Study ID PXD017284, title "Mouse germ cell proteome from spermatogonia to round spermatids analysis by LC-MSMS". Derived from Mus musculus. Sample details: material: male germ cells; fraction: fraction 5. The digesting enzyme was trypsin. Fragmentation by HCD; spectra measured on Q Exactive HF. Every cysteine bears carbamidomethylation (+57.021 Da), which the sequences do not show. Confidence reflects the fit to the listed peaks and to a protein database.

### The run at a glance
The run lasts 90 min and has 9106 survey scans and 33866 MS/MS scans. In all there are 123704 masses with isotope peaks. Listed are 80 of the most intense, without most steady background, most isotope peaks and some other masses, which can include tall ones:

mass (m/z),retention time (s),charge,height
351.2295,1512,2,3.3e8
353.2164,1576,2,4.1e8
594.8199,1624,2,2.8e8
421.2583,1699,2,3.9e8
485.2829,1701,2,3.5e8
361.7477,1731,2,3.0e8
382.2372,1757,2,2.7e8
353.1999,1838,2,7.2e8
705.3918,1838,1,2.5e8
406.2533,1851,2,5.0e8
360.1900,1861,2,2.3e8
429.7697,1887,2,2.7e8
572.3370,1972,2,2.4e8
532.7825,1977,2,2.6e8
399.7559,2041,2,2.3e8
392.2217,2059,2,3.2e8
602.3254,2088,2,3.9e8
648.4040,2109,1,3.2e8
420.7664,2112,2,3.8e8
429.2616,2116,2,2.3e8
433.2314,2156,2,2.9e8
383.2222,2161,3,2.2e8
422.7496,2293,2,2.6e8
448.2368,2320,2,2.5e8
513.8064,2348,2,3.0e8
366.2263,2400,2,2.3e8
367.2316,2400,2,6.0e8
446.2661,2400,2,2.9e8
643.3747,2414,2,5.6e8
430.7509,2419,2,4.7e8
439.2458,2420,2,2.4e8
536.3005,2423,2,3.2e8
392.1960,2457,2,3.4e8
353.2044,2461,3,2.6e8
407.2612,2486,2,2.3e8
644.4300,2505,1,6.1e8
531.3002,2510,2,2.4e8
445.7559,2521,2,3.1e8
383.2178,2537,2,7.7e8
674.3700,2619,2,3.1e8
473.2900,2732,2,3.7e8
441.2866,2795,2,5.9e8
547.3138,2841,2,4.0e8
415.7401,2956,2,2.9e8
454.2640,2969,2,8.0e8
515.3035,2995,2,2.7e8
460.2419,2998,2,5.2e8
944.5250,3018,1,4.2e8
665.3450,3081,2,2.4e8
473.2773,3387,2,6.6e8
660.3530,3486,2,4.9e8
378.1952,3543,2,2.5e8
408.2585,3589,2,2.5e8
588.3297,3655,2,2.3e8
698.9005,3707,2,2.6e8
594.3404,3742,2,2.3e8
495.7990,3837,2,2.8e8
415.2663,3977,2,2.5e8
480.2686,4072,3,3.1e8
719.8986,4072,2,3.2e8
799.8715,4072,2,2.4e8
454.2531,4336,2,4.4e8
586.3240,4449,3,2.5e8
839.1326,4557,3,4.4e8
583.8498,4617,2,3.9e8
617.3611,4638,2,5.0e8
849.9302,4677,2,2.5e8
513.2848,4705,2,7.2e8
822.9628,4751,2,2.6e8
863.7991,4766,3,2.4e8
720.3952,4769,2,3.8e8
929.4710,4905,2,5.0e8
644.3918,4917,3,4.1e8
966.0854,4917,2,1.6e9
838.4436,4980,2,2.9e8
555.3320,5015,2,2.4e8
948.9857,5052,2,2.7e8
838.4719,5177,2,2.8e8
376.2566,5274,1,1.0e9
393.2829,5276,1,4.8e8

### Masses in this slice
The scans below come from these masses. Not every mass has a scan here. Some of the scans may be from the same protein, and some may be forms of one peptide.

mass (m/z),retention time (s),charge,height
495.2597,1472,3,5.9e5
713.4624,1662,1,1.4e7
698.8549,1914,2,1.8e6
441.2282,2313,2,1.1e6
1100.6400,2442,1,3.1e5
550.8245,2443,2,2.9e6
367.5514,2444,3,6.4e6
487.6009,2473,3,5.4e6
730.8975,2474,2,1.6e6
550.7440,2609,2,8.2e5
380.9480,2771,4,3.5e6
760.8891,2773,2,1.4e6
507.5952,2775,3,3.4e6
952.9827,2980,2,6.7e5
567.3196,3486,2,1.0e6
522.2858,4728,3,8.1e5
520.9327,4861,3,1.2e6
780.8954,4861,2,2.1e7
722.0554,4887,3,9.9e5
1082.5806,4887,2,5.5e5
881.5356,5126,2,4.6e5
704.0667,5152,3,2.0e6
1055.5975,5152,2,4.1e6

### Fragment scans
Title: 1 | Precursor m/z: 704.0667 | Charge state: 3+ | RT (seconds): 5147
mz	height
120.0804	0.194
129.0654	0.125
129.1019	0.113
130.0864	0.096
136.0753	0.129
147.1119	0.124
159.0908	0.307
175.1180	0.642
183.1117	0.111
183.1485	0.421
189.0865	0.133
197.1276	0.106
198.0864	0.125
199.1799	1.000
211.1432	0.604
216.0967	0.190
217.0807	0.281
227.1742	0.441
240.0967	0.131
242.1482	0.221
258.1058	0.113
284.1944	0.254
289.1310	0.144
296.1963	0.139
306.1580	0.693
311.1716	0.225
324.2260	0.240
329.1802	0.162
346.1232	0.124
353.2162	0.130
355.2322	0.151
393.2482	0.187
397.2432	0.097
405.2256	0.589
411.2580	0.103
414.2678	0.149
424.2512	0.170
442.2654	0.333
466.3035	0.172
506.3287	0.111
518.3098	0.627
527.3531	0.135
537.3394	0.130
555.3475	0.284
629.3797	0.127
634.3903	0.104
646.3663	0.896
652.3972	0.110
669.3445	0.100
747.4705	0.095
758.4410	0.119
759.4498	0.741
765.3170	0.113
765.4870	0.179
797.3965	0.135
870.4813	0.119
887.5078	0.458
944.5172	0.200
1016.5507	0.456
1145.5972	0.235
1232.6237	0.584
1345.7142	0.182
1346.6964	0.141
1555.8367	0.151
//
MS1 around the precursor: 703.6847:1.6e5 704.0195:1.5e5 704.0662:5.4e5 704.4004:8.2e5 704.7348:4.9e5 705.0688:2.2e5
Ions assigned: {"y1 +R": 175.1180, "y2 +M": 306.1580, "y3 +V": 405.2256, "y4 +L": 518.3098, "y5 +Q": 646.3663, "y6 +L": 759.4498, "y7 +Q": 887.5078, "y8 +E": 1016.5507, "y9 +E": 1145.5972, "y10 +S": 1232.6237, "y11 +L": 1345.7142, "y13 +PL": 1555.8367, "b2 +LL": 227.1742, "b3 +G": 284.1944, "b4 +A": 355.2322, "b5 +S": 442.2654, "b6 +L": 555.3475, "b7 +P": 652.3972, "b8 +L": 765.4870, "y2-NH3": 289.1310, "y7-NH3": 870.4813, "b5-H2O": 424.2512, "b6-H2O": 537.3394, "b7-H2O": 634.3903, "b8-H2O": 747.4705, "a2": 199.1799, "a5": 414.2678, "a6": 527.3531, "int GA": 129.0654, "int LP-CO": 183.1485, "int SE-CO": 189.0865, "int GAS-H2O": 198.0864, "int LP": 211.1432, "int GAS": 216.0967, "int SE": 217.0807, "int EQ-H2O": 240.0967, "int QL": 242.1482, "int EQ": 258.1058, "int LPL": 324.2260, "int LGAS": 329.1802, "int SEE": 346.1232, "int SLPL": 411.2580, "int PLLSEE": 669.3445}
Top hit: LLGASLPLLSEEQLQLVMR (prob. 0.99)
From: Myb-binding protein 1A (Mybbp1a, Q7TPV4)

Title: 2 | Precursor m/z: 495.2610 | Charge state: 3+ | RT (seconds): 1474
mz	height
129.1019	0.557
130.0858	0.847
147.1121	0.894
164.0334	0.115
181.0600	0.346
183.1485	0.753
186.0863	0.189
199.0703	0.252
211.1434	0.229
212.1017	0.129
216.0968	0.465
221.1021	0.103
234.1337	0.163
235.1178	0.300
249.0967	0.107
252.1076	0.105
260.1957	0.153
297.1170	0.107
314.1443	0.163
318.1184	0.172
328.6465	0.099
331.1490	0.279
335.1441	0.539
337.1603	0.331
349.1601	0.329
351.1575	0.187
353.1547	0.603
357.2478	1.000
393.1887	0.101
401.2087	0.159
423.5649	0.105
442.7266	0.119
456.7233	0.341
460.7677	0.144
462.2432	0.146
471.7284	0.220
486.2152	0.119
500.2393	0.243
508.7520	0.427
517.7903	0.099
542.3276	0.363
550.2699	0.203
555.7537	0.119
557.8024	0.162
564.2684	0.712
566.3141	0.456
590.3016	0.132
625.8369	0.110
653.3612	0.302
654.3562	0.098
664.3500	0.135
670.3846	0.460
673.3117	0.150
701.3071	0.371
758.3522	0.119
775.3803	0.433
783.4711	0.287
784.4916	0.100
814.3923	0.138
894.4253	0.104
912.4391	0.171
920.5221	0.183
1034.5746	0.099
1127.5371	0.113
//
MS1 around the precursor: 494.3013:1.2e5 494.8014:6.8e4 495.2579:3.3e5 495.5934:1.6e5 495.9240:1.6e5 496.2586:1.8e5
Ions assigned: {"y1 +K": 147.1121, "y2 +I": 260.1957, "y3 +P": 357.2478, "y5 +GQ": 542.3276, "y6 +Q": 670.3846, "y7 +L": 783.4711, "y8 +H": 920.5221, "y8++": 460.7677, "y9 +N": 1034.5746, "y9++": 517.7903, "y10++ +P": 566.3141, "y11+++ +H": 423.5649, "b2 +SQ": 216.0968, "b3 +H": 353.1547, "b6 +PNH": 701.3071, "b6++": 351.1575, "b7 +L": 814.3923, "b8++ +Q": 471.7284, "b9++ +G": 500.2393, "b10 +Q": 1127.5371, "b10++": 564.2684, "y1-H2O": 129.1019, "y1-NH3": 130.0858, "y6-NH3": 653.3612, "y10-NH3++": 557.8024, "b2-NH3": 199.0703, "b3-H2O": 335.1441, "b10-NH3++": 555.7537, "a6": 673.3117, "int PI-CO": 183.1485, "int QG": 186.0863, "int PI": 211.1434, "int PN": 212.1017, "int HP": 235.1178, "int NH": 252.1076, "int QGQ": 314.1443, "int HPN": 349.1601, "int PNHL": 462.2432, "int HPNH": 486.2152, "int PNHLQ": 590.3016}
Top hit: SQHPNHLQGQPIK (prob. 0.99)
From: Myb-binding protein 1A (Mybbp1a, Q7TPV4)

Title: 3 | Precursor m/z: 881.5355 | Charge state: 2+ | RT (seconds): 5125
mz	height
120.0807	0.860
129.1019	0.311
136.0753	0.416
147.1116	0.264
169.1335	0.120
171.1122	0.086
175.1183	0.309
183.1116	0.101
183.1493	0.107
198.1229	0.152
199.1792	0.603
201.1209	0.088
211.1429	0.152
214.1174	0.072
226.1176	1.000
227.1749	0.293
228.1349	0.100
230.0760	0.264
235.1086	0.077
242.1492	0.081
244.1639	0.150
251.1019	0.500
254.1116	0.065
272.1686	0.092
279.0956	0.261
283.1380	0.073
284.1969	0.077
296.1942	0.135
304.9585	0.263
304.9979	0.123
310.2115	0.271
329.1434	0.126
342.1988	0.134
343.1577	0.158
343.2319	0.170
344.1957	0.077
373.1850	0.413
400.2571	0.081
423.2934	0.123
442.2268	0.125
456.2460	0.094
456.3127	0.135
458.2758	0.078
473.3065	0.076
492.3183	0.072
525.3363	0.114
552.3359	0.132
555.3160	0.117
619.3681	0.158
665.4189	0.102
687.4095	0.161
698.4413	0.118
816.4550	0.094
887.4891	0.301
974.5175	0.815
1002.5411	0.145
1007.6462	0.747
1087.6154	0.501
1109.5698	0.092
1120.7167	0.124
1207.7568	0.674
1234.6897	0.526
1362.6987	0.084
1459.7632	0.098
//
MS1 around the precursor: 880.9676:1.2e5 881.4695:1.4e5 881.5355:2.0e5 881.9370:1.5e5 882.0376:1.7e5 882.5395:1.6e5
Ions assigned: {"y1 +K": 147.1116, "y3 +PV": 343.2319, "y4 +L": 456.3127, "y6 +LE": 698.4413, "y9 +PLV": 1007.6462, "y10 +L": 1120.7167, "y11 +S": 1207.7568, "b2 +IL": 227.1749, "b3 +D": 342.1988, "b4 +N": 456.2460, "b5 +V": 555.3160, "y1-H2O": 129.1019, "a2": 199.1792, "int PLV": 310.2115, "int DNV": 329.1434, "int LDN": 343.1577, "int LPLV": 423.2934, "int LDNV": 442.2268, "int PLVLE": 552.3359, "int PLVLEL": 665.4189}
Top hit: ILDNVSLPLVLELPVK (prob. 0.99)
From: Ubiquitin carboxyl-terminal hydrolase 38 (Usp38, Q8BW70)

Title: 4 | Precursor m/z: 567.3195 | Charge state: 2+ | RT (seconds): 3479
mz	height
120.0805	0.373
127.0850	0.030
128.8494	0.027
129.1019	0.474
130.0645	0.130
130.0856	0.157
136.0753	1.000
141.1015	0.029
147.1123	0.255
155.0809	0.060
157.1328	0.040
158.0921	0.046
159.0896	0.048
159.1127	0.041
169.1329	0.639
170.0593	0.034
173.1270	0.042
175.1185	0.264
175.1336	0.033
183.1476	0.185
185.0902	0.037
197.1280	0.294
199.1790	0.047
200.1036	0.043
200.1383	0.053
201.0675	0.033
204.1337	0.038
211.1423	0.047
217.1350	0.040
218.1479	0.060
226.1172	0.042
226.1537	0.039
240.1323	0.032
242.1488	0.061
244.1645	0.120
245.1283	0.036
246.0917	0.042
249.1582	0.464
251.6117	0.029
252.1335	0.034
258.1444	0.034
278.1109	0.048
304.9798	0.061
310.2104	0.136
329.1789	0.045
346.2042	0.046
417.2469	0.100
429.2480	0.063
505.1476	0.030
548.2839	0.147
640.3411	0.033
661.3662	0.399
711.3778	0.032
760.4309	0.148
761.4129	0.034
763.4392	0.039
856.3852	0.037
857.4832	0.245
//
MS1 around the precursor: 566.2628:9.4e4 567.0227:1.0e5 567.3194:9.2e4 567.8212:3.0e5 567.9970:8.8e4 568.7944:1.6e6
Ions assigned: {"y1 +K": 147.1123, "y2 +A": 218.1479, "y3 +Q": 346.2042, "y4 +A": 417.2469, "y5 +M": 548.2839, "y6 +L": 661.3662, "y7 +V": 760.4309, "y8 +P": 857.4832, "y8++": 429.2480, "y1-H2O": 129.1019, "y1-NH3": 130.0856, "y2-H2O": 200.1383, "y3-NH3": 329.1789, "a2": 249.1582, "int PV-CO": 169.1329, "int IP-CO": 183.1476, "int PV": 197.1280, "int AQ": 200.1036, "int IP": 211.1423, "int LM-CO": 217.1350, "int LM": 245.1283, "int IPV": 310.2104, "int PVLMAQ": 640.3411, "immonium Y": 136.0753}
Top hit: YIPVLMAQAK (prob. 0.99)
From: Intraflagellar transport protein 70A1 (Ift70a1, Q99J38) (or a close relative)

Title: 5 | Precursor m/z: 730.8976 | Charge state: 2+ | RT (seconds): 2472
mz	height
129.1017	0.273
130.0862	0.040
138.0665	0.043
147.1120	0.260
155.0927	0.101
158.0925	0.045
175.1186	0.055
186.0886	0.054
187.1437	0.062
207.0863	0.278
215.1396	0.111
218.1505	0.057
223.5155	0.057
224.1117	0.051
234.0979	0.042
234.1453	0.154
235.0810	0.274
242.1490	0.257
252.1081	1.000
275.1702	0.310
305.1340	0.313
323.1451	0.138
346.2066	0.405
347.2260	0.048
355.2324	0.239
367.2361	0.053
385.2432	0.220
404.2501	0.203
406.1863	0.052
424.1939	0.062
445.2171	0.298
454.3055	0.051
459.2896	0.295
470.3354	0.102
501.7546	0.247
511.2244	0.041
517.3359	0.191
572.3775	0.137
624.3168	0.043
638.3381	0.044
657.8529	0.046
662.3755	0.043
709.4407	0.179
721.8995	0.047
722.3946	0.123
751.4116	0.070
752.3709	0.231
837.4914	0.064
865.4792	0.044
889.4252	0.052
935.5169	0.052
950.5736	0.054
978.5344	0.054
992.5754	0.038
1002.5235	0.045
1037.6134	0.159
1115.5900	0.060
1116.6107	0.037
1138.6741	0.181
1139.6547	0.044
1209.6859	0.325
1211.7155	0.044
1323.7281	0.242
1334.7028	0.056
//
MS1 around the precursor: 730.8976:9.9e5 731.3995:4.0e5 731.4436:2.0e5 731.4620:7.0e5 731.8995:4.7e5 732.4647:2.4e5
Ions assigned: {"y1 +K": 147.1120, "y2 +A": 218.1505, "y3 +G": 275.1702, "y4 +A": 346.2066, "y5 +L": 459.2896, "y6 +L": 572.3775, "y7 +H": 709.4407, "y8 +Q": 837.4914, "y9 +L": 950.5736, "y10 +S": 1037.6134, "y11 +T": 1138.6741, "y12 +A": 1209.6859, "y13 +N": 1323.7281, "y13++": 662.3755, "b2 +HN": 252.1081, "b3 +A": 323.1451, "b4 +T": 424.1939, "b5 +S": 511.2244, "b6 +L": 624.3168, "b7 +Q": 752.3709, "b8 +H": 889.4252, "b8++": 445.2171, "b9 +L": 1002.5235, "b9++": 501.7546, "b10 +L": 1115.5900, "b13++ +AGA": 657.8529, "y1-H2O": 129.1017, "y1-NH3": 130.0862, "b2-H2O": 234.0979, "b2-NH3": 235.0810, "b3-H2O": 305.1340, "b4-H2O": 406.1863, "a2": 224.1117, "parent-H2O++": 721.8995, "parent-NH3++": 722.3946, "int NA-CO": 158.0925, "int NA": 186.0886, "int LQ": 242.1490, "int LLAG": 355.2324}
Top hit: HNATSLQHLLAGAK (prob. 0.99)
From: N-alpha-acetyltransferase 16, NatA auxiliary subunit (Naa16, Q9DBB4)

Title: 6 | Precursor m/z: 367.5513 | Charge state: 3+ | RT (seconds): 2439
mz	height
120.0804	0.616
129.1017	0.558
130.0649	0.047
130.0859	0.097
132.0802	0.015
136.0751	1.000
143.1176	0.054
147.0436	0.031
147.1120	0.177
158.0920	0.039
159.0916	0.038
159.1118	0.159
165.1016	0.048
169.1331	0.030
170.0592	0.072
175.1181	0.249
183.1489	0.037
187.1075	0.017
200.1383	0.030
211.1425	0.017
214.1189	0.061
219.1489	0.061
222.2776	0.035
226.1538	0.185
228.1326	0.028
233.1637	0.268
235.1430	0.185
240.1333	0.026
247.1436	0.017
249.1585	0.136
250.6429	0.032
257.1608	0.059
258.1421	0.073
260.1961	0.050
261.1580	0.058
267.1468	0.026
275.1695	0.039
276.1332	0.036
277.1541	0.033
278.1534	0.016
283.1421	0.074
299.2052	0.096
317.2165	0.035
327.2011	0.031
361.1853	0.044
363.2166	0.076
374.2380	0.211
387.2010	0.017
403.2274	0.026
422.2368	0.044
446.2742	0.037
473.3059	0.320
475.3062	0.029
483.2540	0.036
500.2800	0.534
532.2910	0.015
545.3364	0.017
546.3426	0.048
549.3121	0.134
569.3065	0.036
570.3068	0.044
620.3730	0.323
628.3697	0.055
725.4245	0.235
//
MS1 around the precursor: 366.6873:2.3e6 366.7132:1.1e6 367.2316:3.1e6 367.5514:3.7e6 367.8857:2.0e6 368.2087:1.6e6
Ions assigned: {"y1 +R": 175.1181, "y3 +LD": 403.2274, "y4 +P": 500.2800, "y4++": 250.6429, "y5 +K": 628.3697, "y6 +P": 725.4245, "y6++": 363.2166, "b2 +IY": 277.1541, "y1-NH3": 158.0920, "y4-NH3": 483.2540, "a2": 249.1585, "immonium Y": 136.0751}
Top hit: IYVPKPLDR (prob. 0.99)
From: Protein O-glucosyltransferase 3 (Poglut3, G5E897)

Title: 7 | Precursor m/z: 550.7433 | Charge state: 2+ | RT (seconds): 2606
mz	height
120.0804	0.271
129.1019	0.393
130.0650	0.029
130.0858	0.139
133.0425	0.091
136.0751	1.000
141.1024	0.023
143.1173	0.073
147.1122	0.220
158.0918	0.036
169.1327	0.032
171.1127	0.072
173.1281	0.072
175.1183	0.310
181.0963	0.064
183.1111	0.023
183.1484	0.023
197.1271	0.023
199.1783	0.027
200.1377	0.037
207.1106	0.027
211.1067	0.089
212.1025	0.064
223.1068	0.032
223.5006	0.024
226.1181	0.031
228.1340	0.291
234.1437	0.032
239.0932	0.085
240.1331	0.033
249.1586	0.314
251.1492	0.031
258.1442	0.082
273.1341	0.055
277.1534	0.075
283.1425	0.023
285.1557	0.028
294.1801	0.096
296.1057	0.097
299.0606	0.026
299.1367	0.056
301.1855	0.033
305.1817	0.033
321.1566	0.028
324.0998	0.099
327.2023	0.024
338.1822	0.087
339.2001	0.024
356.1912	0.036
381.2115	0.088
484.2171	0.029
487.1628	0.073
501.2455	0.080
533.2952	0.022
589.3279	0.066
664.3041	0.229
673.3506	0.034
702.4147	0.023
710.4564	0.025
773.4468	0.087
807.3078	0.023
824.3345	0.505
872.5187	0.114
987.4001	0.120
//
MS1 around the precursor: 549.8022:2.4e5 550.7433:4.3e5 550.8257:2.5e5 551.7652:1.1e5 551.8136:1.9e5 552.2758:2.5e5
Ions assigned: {"y1 +R": 175.1183, "y2 +Y": 338.1822, "y3 +Y": 501.2455, "y4 +Y": 664.3041, "y5 +C": 824.3345, "y6 +Y": 987.4001, "b2 +LY": 277.1534, "y1-NH3": 158.0918, "y2-NH3": 321.1566, "y3-NH3": 484.2171, "y5-NH3": 807.3078, "a2": 249.1586, "int YC-CO": 296.1057, "int YC": 324.0998, "int YCY": 487.1628, "immonium C(cam)": 133.0425, "immonium Y": 136.0751}
Top hit: LYCYYYR (prob. 0.99)
From: Protein O-glucosyltransferase 3 (Poglut3, G5E897)

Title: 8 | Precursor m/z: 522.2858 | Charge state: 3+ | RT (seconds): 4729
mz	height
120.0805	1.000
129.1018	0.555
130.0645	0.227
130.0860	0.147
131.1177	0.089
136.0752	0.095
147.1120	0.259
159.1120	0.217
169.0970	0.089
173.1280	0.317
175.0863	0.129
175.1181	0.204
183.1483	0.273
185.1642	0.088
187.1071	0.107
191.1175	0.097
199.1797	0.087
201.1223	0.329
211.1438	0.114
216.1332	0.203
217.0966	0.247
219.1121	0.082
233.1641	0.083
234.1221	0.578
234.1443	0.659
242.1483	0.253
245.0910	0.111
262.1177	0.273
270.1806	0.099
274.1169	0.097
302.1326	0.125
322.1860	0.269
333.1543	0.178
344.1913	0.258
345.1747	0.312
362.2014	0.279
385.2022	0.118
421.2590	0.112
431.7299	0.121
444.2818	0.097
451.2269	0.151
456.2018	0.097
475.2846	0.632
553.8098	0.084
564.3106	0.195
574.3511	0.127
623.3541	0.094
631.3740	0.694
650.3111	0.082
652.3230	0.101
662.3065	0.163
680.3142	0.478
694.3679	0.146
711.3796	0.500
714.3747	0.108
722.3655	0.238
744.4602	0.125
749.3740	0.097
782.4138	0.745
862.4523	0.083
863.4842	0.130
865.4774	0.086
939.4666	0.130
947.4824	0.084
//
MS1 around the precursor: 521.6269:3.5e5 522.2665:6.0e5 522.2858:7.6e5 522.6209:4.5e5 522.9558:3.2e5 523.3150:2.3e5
Ions assigned: {"y1 +K": 147.1120, "y2 +S": 234.1443, "y3 +Q": 362.2014, "y4 +L": 475.2846, "y5 +V": 574.3511, "y6 +G": 631.3740, "y7 +L": 744.4602, "y8++ +P": 421.2590, "b2 +LS": 201.1223, "y1-H2O": 129.1018, "y1-NH3": 130.0860, "y2-H2O": 216.1332, "y3-H2O": 344.1913, "y3-NH3": 345.1747, "a2": 173.1280, "int LGV": 270.1806}
Top hit: LSVDLTAPLGVLQSK, carrying an aluminium ion in place of three protons (+23.958 Da) at an undetermined site (prob. 0.90)
From: Myb-binding protein 1A (Mybbp1a, Q7TPV4)

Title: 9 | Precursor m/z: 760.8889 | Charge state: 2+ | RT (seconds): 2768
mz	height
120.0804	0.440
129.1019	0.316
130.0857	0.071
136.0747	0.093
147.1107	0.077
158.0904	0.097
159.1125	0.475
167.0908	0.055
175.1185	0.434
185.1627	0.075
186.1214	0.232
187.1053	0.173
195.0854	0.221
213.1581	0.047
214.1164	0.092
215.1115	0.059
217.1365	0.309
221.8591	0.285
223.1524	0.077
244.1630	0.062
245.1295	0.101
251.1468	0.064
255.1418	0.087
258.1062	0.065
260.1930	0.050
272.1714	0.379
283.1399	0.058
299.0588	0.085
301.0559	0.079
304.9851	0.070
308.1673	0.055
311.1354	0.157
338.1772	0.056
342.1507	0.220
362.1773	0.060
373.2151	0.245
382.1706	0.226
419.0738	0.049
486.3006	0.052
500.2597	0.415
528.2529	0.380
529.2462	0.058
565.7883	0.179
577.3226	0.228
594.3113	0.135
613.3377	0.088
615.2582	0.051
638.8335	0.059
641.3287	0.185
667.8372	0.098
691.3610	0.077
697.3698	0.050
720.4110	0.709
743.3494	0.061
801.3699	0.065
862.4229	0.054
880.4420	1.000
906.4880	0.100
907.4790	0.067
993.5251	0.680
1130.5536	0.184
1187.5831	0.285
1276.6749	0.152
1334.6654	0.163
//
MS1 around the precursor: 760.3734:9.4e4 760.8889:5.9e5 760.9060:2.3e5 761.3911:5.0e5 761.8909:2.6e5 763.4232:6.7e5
Ions assigned: {"y1 +R": 175.1185, "y2 +P": 272.1714, "y3 +T": 373.2151, "y4 +L": 486.3006, "y6 +PH": 720.4110, "y7 +C": 880.4420, "y8 +I": 993.5251, "y9++ +H": 565.7883, "y10 +G": 1187.5831, "y10++": 594.3113, "y11 +F": 1334.6654, "y11++": 667.8372, "b2 +SV": 187.1053, "b5 +FGH": 528.2529, "b6 +I": 641.3287, "b7 +C": 801.3699, "y1-NH3": 158.0904, "y2-NH3": 255.1418, "y7-H2O": 862.4229, "b10-H2O": 1130.5536, "a2": 159.1125, "a5": 500.2597, "a6": 613.3377, "int GH-CO": 167.0908, "int GH": 195.0854, "int HI-CO": 223.1524, "int HI": 251.1468, "int GHI": 308.1673, "immonium F": 120.0804}
Top hit: SVFGHICPHLTPR (prob. 0.99)
From: Myb-binding protein 1A (Mybbp1a, Q7TPV4)

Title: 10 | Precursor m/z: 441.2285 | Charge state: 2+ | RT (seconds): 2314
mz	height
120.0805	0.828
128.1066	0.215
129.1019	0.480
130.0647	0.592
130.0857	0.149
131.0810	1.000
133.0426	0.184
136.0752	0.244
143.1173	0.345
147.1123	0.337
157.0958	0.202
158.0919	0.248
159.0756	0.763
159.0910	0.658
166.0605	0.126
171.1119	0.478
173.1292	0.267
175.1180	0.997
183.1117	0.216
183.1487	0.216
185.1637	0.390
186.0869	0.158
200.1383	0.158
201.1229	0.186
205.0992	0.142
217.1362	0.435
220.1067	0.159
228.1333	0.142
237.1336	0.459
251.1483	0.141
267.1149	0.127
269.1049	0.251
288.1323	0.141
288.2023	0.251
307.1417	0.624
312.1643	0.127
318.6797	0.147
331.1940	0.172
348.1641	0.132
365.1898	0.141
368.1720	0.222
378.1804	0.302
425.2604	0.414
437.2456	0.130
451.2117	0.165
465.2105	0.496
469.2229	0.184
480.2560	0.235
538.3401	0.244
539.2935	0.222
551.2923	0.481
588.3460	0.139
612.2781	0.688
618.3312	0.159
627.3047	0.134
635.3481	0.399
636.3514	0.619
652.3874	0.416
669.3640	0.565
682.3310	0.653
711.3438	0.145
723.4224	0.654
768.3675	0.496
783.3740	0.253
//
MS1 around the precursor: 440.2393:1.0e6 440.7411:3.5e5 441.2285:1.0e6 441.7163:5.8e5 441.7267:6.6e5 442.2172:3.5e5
Ions assigned: {"y1 +K": 147.1123, "y2 +C": 307.1417, "y3 +A": 378.1804, "y4 +S": 465.2105, "y5 +F": 612.2781, "y6 +V": 711.3438, "y7 +G": 768.3675, "b2 +LG": 171.1119, "y1-H2O": 129.1019, "y1-NH3": 130.0857, "a2": 143.1173, "immonium F": 120.0805, "immonium C(cam)": 133.0426}
Top hit: LGVFSACK (prob. 0.99)
From: Histone acetyltransferase KAT2A (Kat2a, Q9JHD2)

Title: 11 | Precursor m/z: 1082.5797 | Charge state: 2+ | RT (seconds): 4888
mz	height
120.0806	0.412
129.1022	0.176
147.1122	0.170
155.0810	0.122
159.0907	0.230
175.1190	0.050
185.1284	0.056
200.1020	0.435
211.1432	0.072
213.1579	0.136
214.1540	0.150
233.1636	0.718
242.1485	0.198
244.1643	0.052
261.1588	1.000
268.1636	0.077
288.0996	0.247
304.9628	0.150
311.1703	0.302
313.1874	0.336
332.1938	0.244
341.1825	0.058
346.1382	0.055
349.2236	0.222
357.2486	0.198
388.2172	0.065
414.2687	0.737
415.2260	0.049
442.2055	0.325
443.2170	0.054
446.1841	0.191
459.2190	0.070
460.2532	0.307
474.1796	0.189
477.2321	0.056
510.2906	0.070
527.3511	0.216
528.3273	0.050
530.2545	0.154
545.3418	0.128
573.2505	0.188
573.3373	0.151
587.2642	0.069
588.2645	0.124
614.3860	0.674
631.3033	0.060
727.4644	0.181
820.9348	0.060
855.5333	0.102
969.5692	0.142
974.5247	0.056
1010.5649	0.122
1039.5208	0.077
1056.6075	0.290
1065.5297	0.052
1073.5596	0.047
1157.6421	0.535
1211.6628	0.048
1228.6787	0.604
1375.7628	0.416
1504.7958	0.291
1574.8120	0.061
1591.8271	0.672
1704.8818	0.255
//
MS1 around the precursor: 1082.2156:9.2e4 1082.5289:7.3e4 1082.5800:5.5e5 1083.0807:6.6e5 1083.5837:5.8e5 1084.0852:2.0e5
Ions assigned: {"y1 +K": 147.1122, "y3 +PL": 357.2486, "y4 +G": 414.2687, "y5 +L": 527.3511, "y6 +S": 614.3860, "y7 +I": 727.4644, "y8 +Q": 855.5333, "y9 +N": 969.5692, "y10 +S": 1056.6075, "y11 +T": 1157.6421, "y12 +A": 1228.6787, "y13 +F": 1375.7628, "y14 +E": 1504.7958, "y15 +S": 1591.8271, "b2 +FL": 261.1588, "b3 +A": 332.1938, "b4 +Q": 460.2532, "b5 +L": 573.3373, "y1-H2O": 129.1022, "y12-NH3": 1211.6628, "y15-NH3": 1574.8120, "a2": 233.1636, "a5": 545.3418, "int GP": 155.0810, "int LA": 185.1284, "int AQ": 200.1020, "int PL": 211.1432, "int QL-CO": 214.1540, "int QL": 242.1485, "int LGP": 268.1636, "int LAQ": 313.1874, "int LSEF": 477.2321, "immonium F": 120.0806}
Top hit: FLAQLSEFATSNQISLGPLK (prob. 0.99)
From: COMM domain-containing protein 7 (Commd7, Q8BG94)

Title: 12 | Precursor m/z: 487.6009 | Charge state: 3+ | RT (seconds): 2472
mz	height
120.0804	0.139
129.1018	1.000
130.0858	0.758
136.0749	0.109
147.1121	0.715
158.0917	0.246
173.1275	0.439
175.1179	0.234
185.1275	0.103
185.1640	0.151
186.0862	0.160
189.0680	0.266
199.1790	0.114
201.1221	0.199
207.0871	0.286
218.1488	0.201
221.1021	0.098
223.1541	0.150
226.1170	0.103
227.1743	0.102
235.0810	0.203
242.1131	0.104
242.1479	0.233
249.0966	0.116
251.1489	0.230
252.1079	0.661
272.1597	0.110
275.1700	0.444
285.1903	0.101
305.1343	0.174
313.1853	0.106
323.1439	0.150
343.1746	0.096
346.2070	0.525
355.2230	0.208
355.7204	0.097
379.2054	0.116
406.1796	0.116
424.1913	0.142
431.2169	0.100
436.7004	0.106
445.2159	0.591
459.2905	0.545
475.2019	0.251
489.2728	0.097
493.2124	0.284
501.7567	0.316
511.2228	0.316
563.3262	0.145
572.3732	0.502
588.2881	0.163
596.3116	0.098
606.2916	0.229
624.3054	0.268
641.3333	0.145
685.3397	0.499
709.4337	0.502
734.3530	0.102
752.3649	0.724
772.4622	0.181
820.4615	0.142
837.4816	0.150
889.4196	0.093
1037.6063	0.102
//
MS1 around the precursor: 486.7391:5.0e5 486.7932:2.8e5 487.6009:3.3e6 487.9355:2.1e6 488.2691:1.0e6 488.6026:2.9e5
The same neutral mass as scan 5, in a different charge state and at about the same time. The peaks in common include that scan's y1, y2, y3, y4, y5, y6, y7 and y10.
Ions assigned: {"y1 +K": 147.1121, "y2 +A": 218.1488, "y3 +G": 275.1700, "y4 +A": 346.2070, "y5 +L": 459.2905, "y6 +L": 572.3732, "y7 +H": 709.4337, "y7++": 355.2230, "y10 +SLQ": 1037.6063, "b2 +HN": 252.1079, "b3 +A": 323.1439, "b4 +T": 424.1913, "b5 +S": 511.2228, "b6 +L": 624.3054, "b7 +Q": 752.3649, "b8 +H": 889.4196, "b8++": 445.2159, "b9++ +L": 501.7567, "y1-H2O": 129.1018, "y1-NH3": 130.0858, "y2-NH3": 201.1221, "y8-NH3": 820.4615, "b2-NH3": 235.0810, "b3-H2O": 305.1343, "b4-H2O": 406.1796, "b5-H2O": 493.2124, "b6-H2O": 606.2916, "b7-H2O": 734.3530, "b8-NH3++": 436.7004, "a6": 596.3116, "int NA-CO": 158.0917, "int LA": 185.1275, "int NA": 186.0862, "int LL-CO": 199.1790, "int HL-CO": 223.1541, "int LL": 227.1743, "int LQ": 242.1479, "int HL": 251.1489, "int LAGA": 313.1853, "int LQH": 379.2054}
Top hit: HNATSLQHLLAGAK (prob. 0.99)
From: N-alpha-acetyltransferase 16, NatA auxiliary subunit (Naa16, Q9DBB4)

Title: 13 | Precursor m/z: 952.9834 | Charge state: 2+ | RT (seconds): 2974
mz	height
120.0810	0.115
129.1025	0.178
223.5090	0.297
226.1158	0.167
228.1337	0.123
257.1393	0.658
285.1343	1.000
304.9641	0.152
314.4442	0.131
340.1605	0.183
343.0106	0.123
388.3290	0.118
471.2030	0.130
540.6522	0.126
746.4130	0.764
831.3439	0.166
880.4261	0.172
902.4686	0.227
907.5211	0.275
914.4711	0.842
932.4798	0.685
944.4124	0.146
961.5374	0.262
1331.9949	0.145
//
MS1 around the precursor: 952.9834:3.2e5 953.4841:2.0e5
Ions assigned: {"y6": 746.4130, "y8 +SK": 961.5374, "b2 +HF": 285.1343, "b4 +GE": 471.2030, "b7 +NM[Oxidation]V": 831.3439, "b8 +I": 944.4124, "y1-H2O": 129.1025, "b8-CH4SO": 880.4261, "a2": 257.1393, "int PQ": 226.1158, "int NL": 228.1337, "int PQN": 340.1605, "immonium F": 120.0810}
Top hit: HFGENM[Oxidation]VISKPQNLFK (prob. 0.90)
From: Myb-binding protein 1A (Mybbp1a, Q7TPV4)

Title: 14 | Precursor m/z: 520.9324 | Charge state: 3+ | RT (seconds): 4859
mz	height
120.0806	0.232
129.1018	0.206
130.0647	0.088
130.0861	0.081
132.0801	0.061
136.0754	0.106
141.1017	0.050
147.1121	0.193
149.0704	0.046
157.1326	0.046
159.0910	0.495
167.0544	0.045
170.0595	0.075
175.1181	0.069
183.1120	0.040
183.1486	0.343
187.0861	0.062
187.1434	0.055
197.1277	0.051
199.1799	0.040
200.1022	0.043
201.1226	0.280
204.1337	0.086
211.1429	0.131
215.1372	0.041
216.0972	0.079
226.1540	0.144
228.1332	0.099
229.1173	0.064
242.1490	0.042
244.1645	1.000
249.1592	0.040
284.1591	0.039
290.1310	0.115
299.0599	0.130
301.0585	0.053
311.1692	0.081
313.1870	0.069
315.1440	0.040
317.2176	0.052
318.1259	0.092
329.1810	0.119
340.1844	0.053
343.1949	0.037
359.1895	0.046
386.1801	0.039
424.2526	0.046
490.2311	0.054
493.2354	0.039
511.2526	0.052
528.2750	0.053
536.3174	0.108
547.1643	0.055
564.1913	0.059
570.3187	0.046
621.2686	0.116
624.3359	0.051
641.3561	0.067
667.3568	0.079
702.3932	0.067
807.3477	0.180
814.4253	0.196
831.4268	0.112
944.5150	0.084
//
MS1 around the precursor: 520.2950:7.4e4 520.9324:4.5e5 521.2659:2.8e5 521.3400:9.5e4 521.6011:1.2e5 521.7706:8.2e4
Ions assigned: {"y1 +K": 147.1121, "y2 +P": 244.1645, "y3 +D": 359.1895, "y4 +M": 490.2311, "y5 +M": 621.2686, "y6 +W": 807.3477, "b2 +IN": 228.1332, "b3 +T": 329.1810, "b5 +LQ": 570.3187, "b6 +A": 641.3561, "y1-H2O": 129.1018, "y1-NH3": 130.0861, "y2-H2O": 226.1540, "b3-H2O": 311.1692, "b4-H2O": 424.2526, "b6-NH3": 624.3359, "int LQA": 313.1870, "int TLQ": 343.1949, "int WMMD": 564.1913, "immonium W": 159.0910}
Top hit: INTLQAIWMMDPK (prob. 0.99)
From: Heat shock protein 75 kDa, mitochondrial (Trap1, Q9CQN1)

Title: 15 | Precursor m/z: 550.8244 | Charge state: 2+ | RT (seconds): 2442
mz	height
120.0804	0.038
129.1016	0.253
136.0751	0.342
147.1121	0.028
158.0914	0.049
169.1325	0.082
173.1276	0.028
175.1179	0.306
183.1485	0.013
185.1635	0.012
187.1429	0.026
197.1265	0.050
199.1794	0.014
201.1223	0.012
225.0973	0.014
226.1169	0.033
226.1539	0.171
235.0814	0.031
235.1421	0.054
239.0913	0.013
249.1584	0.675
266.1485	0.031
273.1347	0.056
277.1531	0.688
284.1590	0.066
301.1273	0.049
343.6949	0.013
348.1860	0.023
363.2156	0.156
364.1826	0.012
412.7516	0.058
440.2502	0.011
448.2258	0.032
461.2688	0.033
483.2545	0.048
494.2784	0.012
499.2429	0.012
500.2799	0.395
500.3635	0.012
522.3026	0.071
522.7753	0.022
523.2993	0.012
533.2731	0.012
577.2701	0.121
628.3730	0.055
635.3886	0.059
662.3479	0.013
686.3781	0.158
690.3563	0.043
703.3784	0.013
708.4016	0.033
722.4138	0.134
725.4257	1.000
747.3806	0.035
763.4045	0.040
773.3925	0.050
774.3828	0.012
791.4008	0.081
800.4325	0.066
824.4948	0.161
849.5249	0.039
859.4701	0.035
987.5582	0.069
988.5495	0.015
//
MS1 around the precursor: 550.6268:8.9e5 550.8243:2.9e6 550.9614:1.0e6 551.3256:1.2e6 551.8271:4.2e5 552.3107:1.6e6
Same neutral mass as scan 6, at another charge and at about the same time. The peaks in common include that scan's b2, y1, y4, y5, y6 and y6++.
Ions assigned: {"y1 +R": 175.1179, "y4 +PLD": 500.2799, "y5 +K": 628.3730, "y6 +P": 725.4257, "y6++": 363.2156, "y7 +V": 824.4948, "y7++": 412.7516, "y8 +Y": 987.5582, "y8++": 494.2784, "b2 +IY": 277.1531, "y1-NH3": 158.0914, "y4-NH3": 483.2545, "y6-NH3": 708.4016, "a2": 249.1584, "int VP-CO": 169.1325, "int VP": 197.1265, "int PK": 226.1539, "immonium Y": 136.0751}
Top hit: IYVPKPLDR (prob. 0.99)
From: Protein O-glucosyltransferase 3 (Poglut3, G5E897)
Likely co-fragmented peptide: RYQEITHSIYLAR (3+, m/z 550.63): b3 448.2258, y4 522.3026, b4 577.2701, y5 635.3886, b5 690.3563, y6 722.4138, b6 791.4008, y7 859.4701

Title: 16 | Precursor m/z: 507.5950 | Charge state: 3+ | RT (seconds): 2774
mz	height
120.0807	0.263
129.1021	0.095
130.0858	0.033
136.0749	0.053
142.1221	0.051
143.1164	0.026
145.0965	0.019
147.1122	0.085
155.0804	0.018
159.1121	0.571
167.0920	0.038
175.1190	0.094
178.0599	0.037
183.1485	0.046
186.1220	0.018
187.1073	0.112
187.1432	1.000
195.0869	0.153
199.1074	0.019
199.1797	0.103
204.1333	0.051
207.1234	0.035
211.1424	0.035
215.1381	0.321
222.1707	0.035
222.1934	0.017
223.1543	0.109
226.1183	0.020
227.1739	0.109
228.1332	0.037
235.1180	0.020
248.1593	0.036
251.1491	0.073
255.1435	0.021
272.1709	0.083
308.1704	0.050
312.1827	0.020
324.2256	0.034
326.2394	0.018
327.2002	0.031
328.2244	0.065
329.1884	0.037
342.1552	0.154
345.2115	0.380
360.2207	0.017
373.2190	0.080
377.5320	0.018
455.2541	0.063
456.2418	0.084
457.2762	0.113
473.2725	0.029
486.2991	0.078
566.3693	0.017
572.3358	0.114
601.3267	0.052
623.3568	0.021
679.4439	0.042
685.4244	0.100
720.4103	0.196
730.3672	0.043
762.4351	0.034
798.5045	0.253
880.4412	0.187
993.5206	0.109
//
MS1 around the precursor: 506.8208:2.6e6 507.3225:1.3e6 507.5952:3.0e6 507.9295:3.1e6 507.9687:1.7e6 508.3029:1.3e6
The same neutral mass as scan 9, at another charge and at about the same time. Shared peaks include that scan's b2, y1, y2, y3, y4, y6, y7 and y8.
Ions assigned: {"y1 +R": 175.1190, "y2 +P": 272.1709, "y3 +T": 373.2190, "y4 +L": 486.2991, "y5 +H": 623.3568, "y5++": 312.1827, "y6 +P": 720.4103, "y7 +C": 880.4412, "y8 +I": 993.5206, "b2 +SV": 187.1073, "y2-NH3": 255.1435, "a2": 159.1121, "int GHI": 308.1704, "int FGH": 342.1552, "immonium F": 120.0807}
Top hit: SVFGHICPHLTPR (prob. 0.99)
From: Myb-binding protein 1A (Mybbp1a, Q7TPV4)
Likely co-fragmented peptide: LNKPILLEGSPGVGK (3+, m/z 507.97): y1 147.1122, y2 204.1333, b2 228.1332, y4 360.2207, y5 457.2762, y7 601.3267, b6 679.4439, y8 730.3672

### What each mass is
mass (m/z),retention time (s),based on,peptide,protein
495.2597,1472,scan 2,SQHPNHLQGQPIK,Mybbp1a
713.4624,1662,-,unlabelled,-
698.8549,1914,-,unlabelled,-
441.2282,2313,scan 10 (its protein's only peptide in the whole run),LGVFSACK,Kat2a (rests on one peptide)
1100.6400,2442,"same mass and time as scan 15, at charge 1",IYVPKPLDR,Poglut3
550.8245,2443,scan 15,IYVPKPLDR,Poglut3
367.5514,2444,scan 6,IYVPKPLDR,Poglut3
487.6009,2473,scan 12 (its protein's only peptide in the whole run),HNATSLQHLLAGAK,Naa16 (rests on one peptide)
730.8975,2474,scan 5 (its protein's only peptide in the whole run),HNATSLQHLLAGAK,Naa16 (rests on one peptide)
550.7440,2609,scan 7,LYCYYYR,Poglut3
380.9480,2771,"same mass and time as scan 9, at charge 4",SVFGHICPHLTPR,Mybbp1a
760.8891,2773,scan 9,SVFGHICPHLTPR,Mybbp1a
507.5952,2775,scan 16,SVFGHICPHLTPR,Mybbp1a
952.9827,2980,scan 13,HFGENM[Oxidation]VISKPQNLFK,Mybbp1a
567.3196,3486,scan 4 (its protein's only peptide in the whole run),YIPVLMAQAK,Ift70a1 (or a close relative) (rests on one peptide)
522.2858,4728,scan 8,LSVDLTAPLGVLQSK with an aluminium ion in place of three protons (+23.958 Da) (unlocalised),Mybbp1a
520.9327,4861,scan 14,INTLQAIWMMDPK,Trap1
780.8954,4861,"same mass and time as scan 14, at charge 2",INTLQAIWMMDPK,Trap1
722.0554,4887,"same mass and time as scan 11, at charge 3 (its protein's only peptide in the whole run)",FLAQLSEFATSNQISLGPLK,Commd7 (rests on one peptide)
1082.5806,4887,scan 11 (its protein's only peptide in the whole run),FLAQLSEFATSNQISLGPLK,Commd7 (rests on one peptide)
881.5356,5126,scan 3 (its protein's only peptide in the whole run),ILDNVSLPLVLELPVK,Usp38 (rests on one peptide)
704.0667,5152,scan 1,LLGASLPLLSEEQLQLVMR,Mybbp1a
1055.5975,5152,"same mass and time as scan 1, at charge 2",LLGASLPLLSEEQLQLVMR,Mybbp1a

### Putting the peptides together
- Scans 1, 2, 8, 9, 13 and 16: 5 peptides of Myb-binding protein 1A (Mybbp1a, Q7TPV4). These scans cover residues 165-177, 306-324, 330-345, 670-682 and 1098-1112 of its 1344 residues.
- Scans 6, 7 and 15: 2 peptides of Protein O-glucosyltransferase 3 (Poglut3, G5E897). These scans cover residues 82-90 and 453-459 of its 503 residues.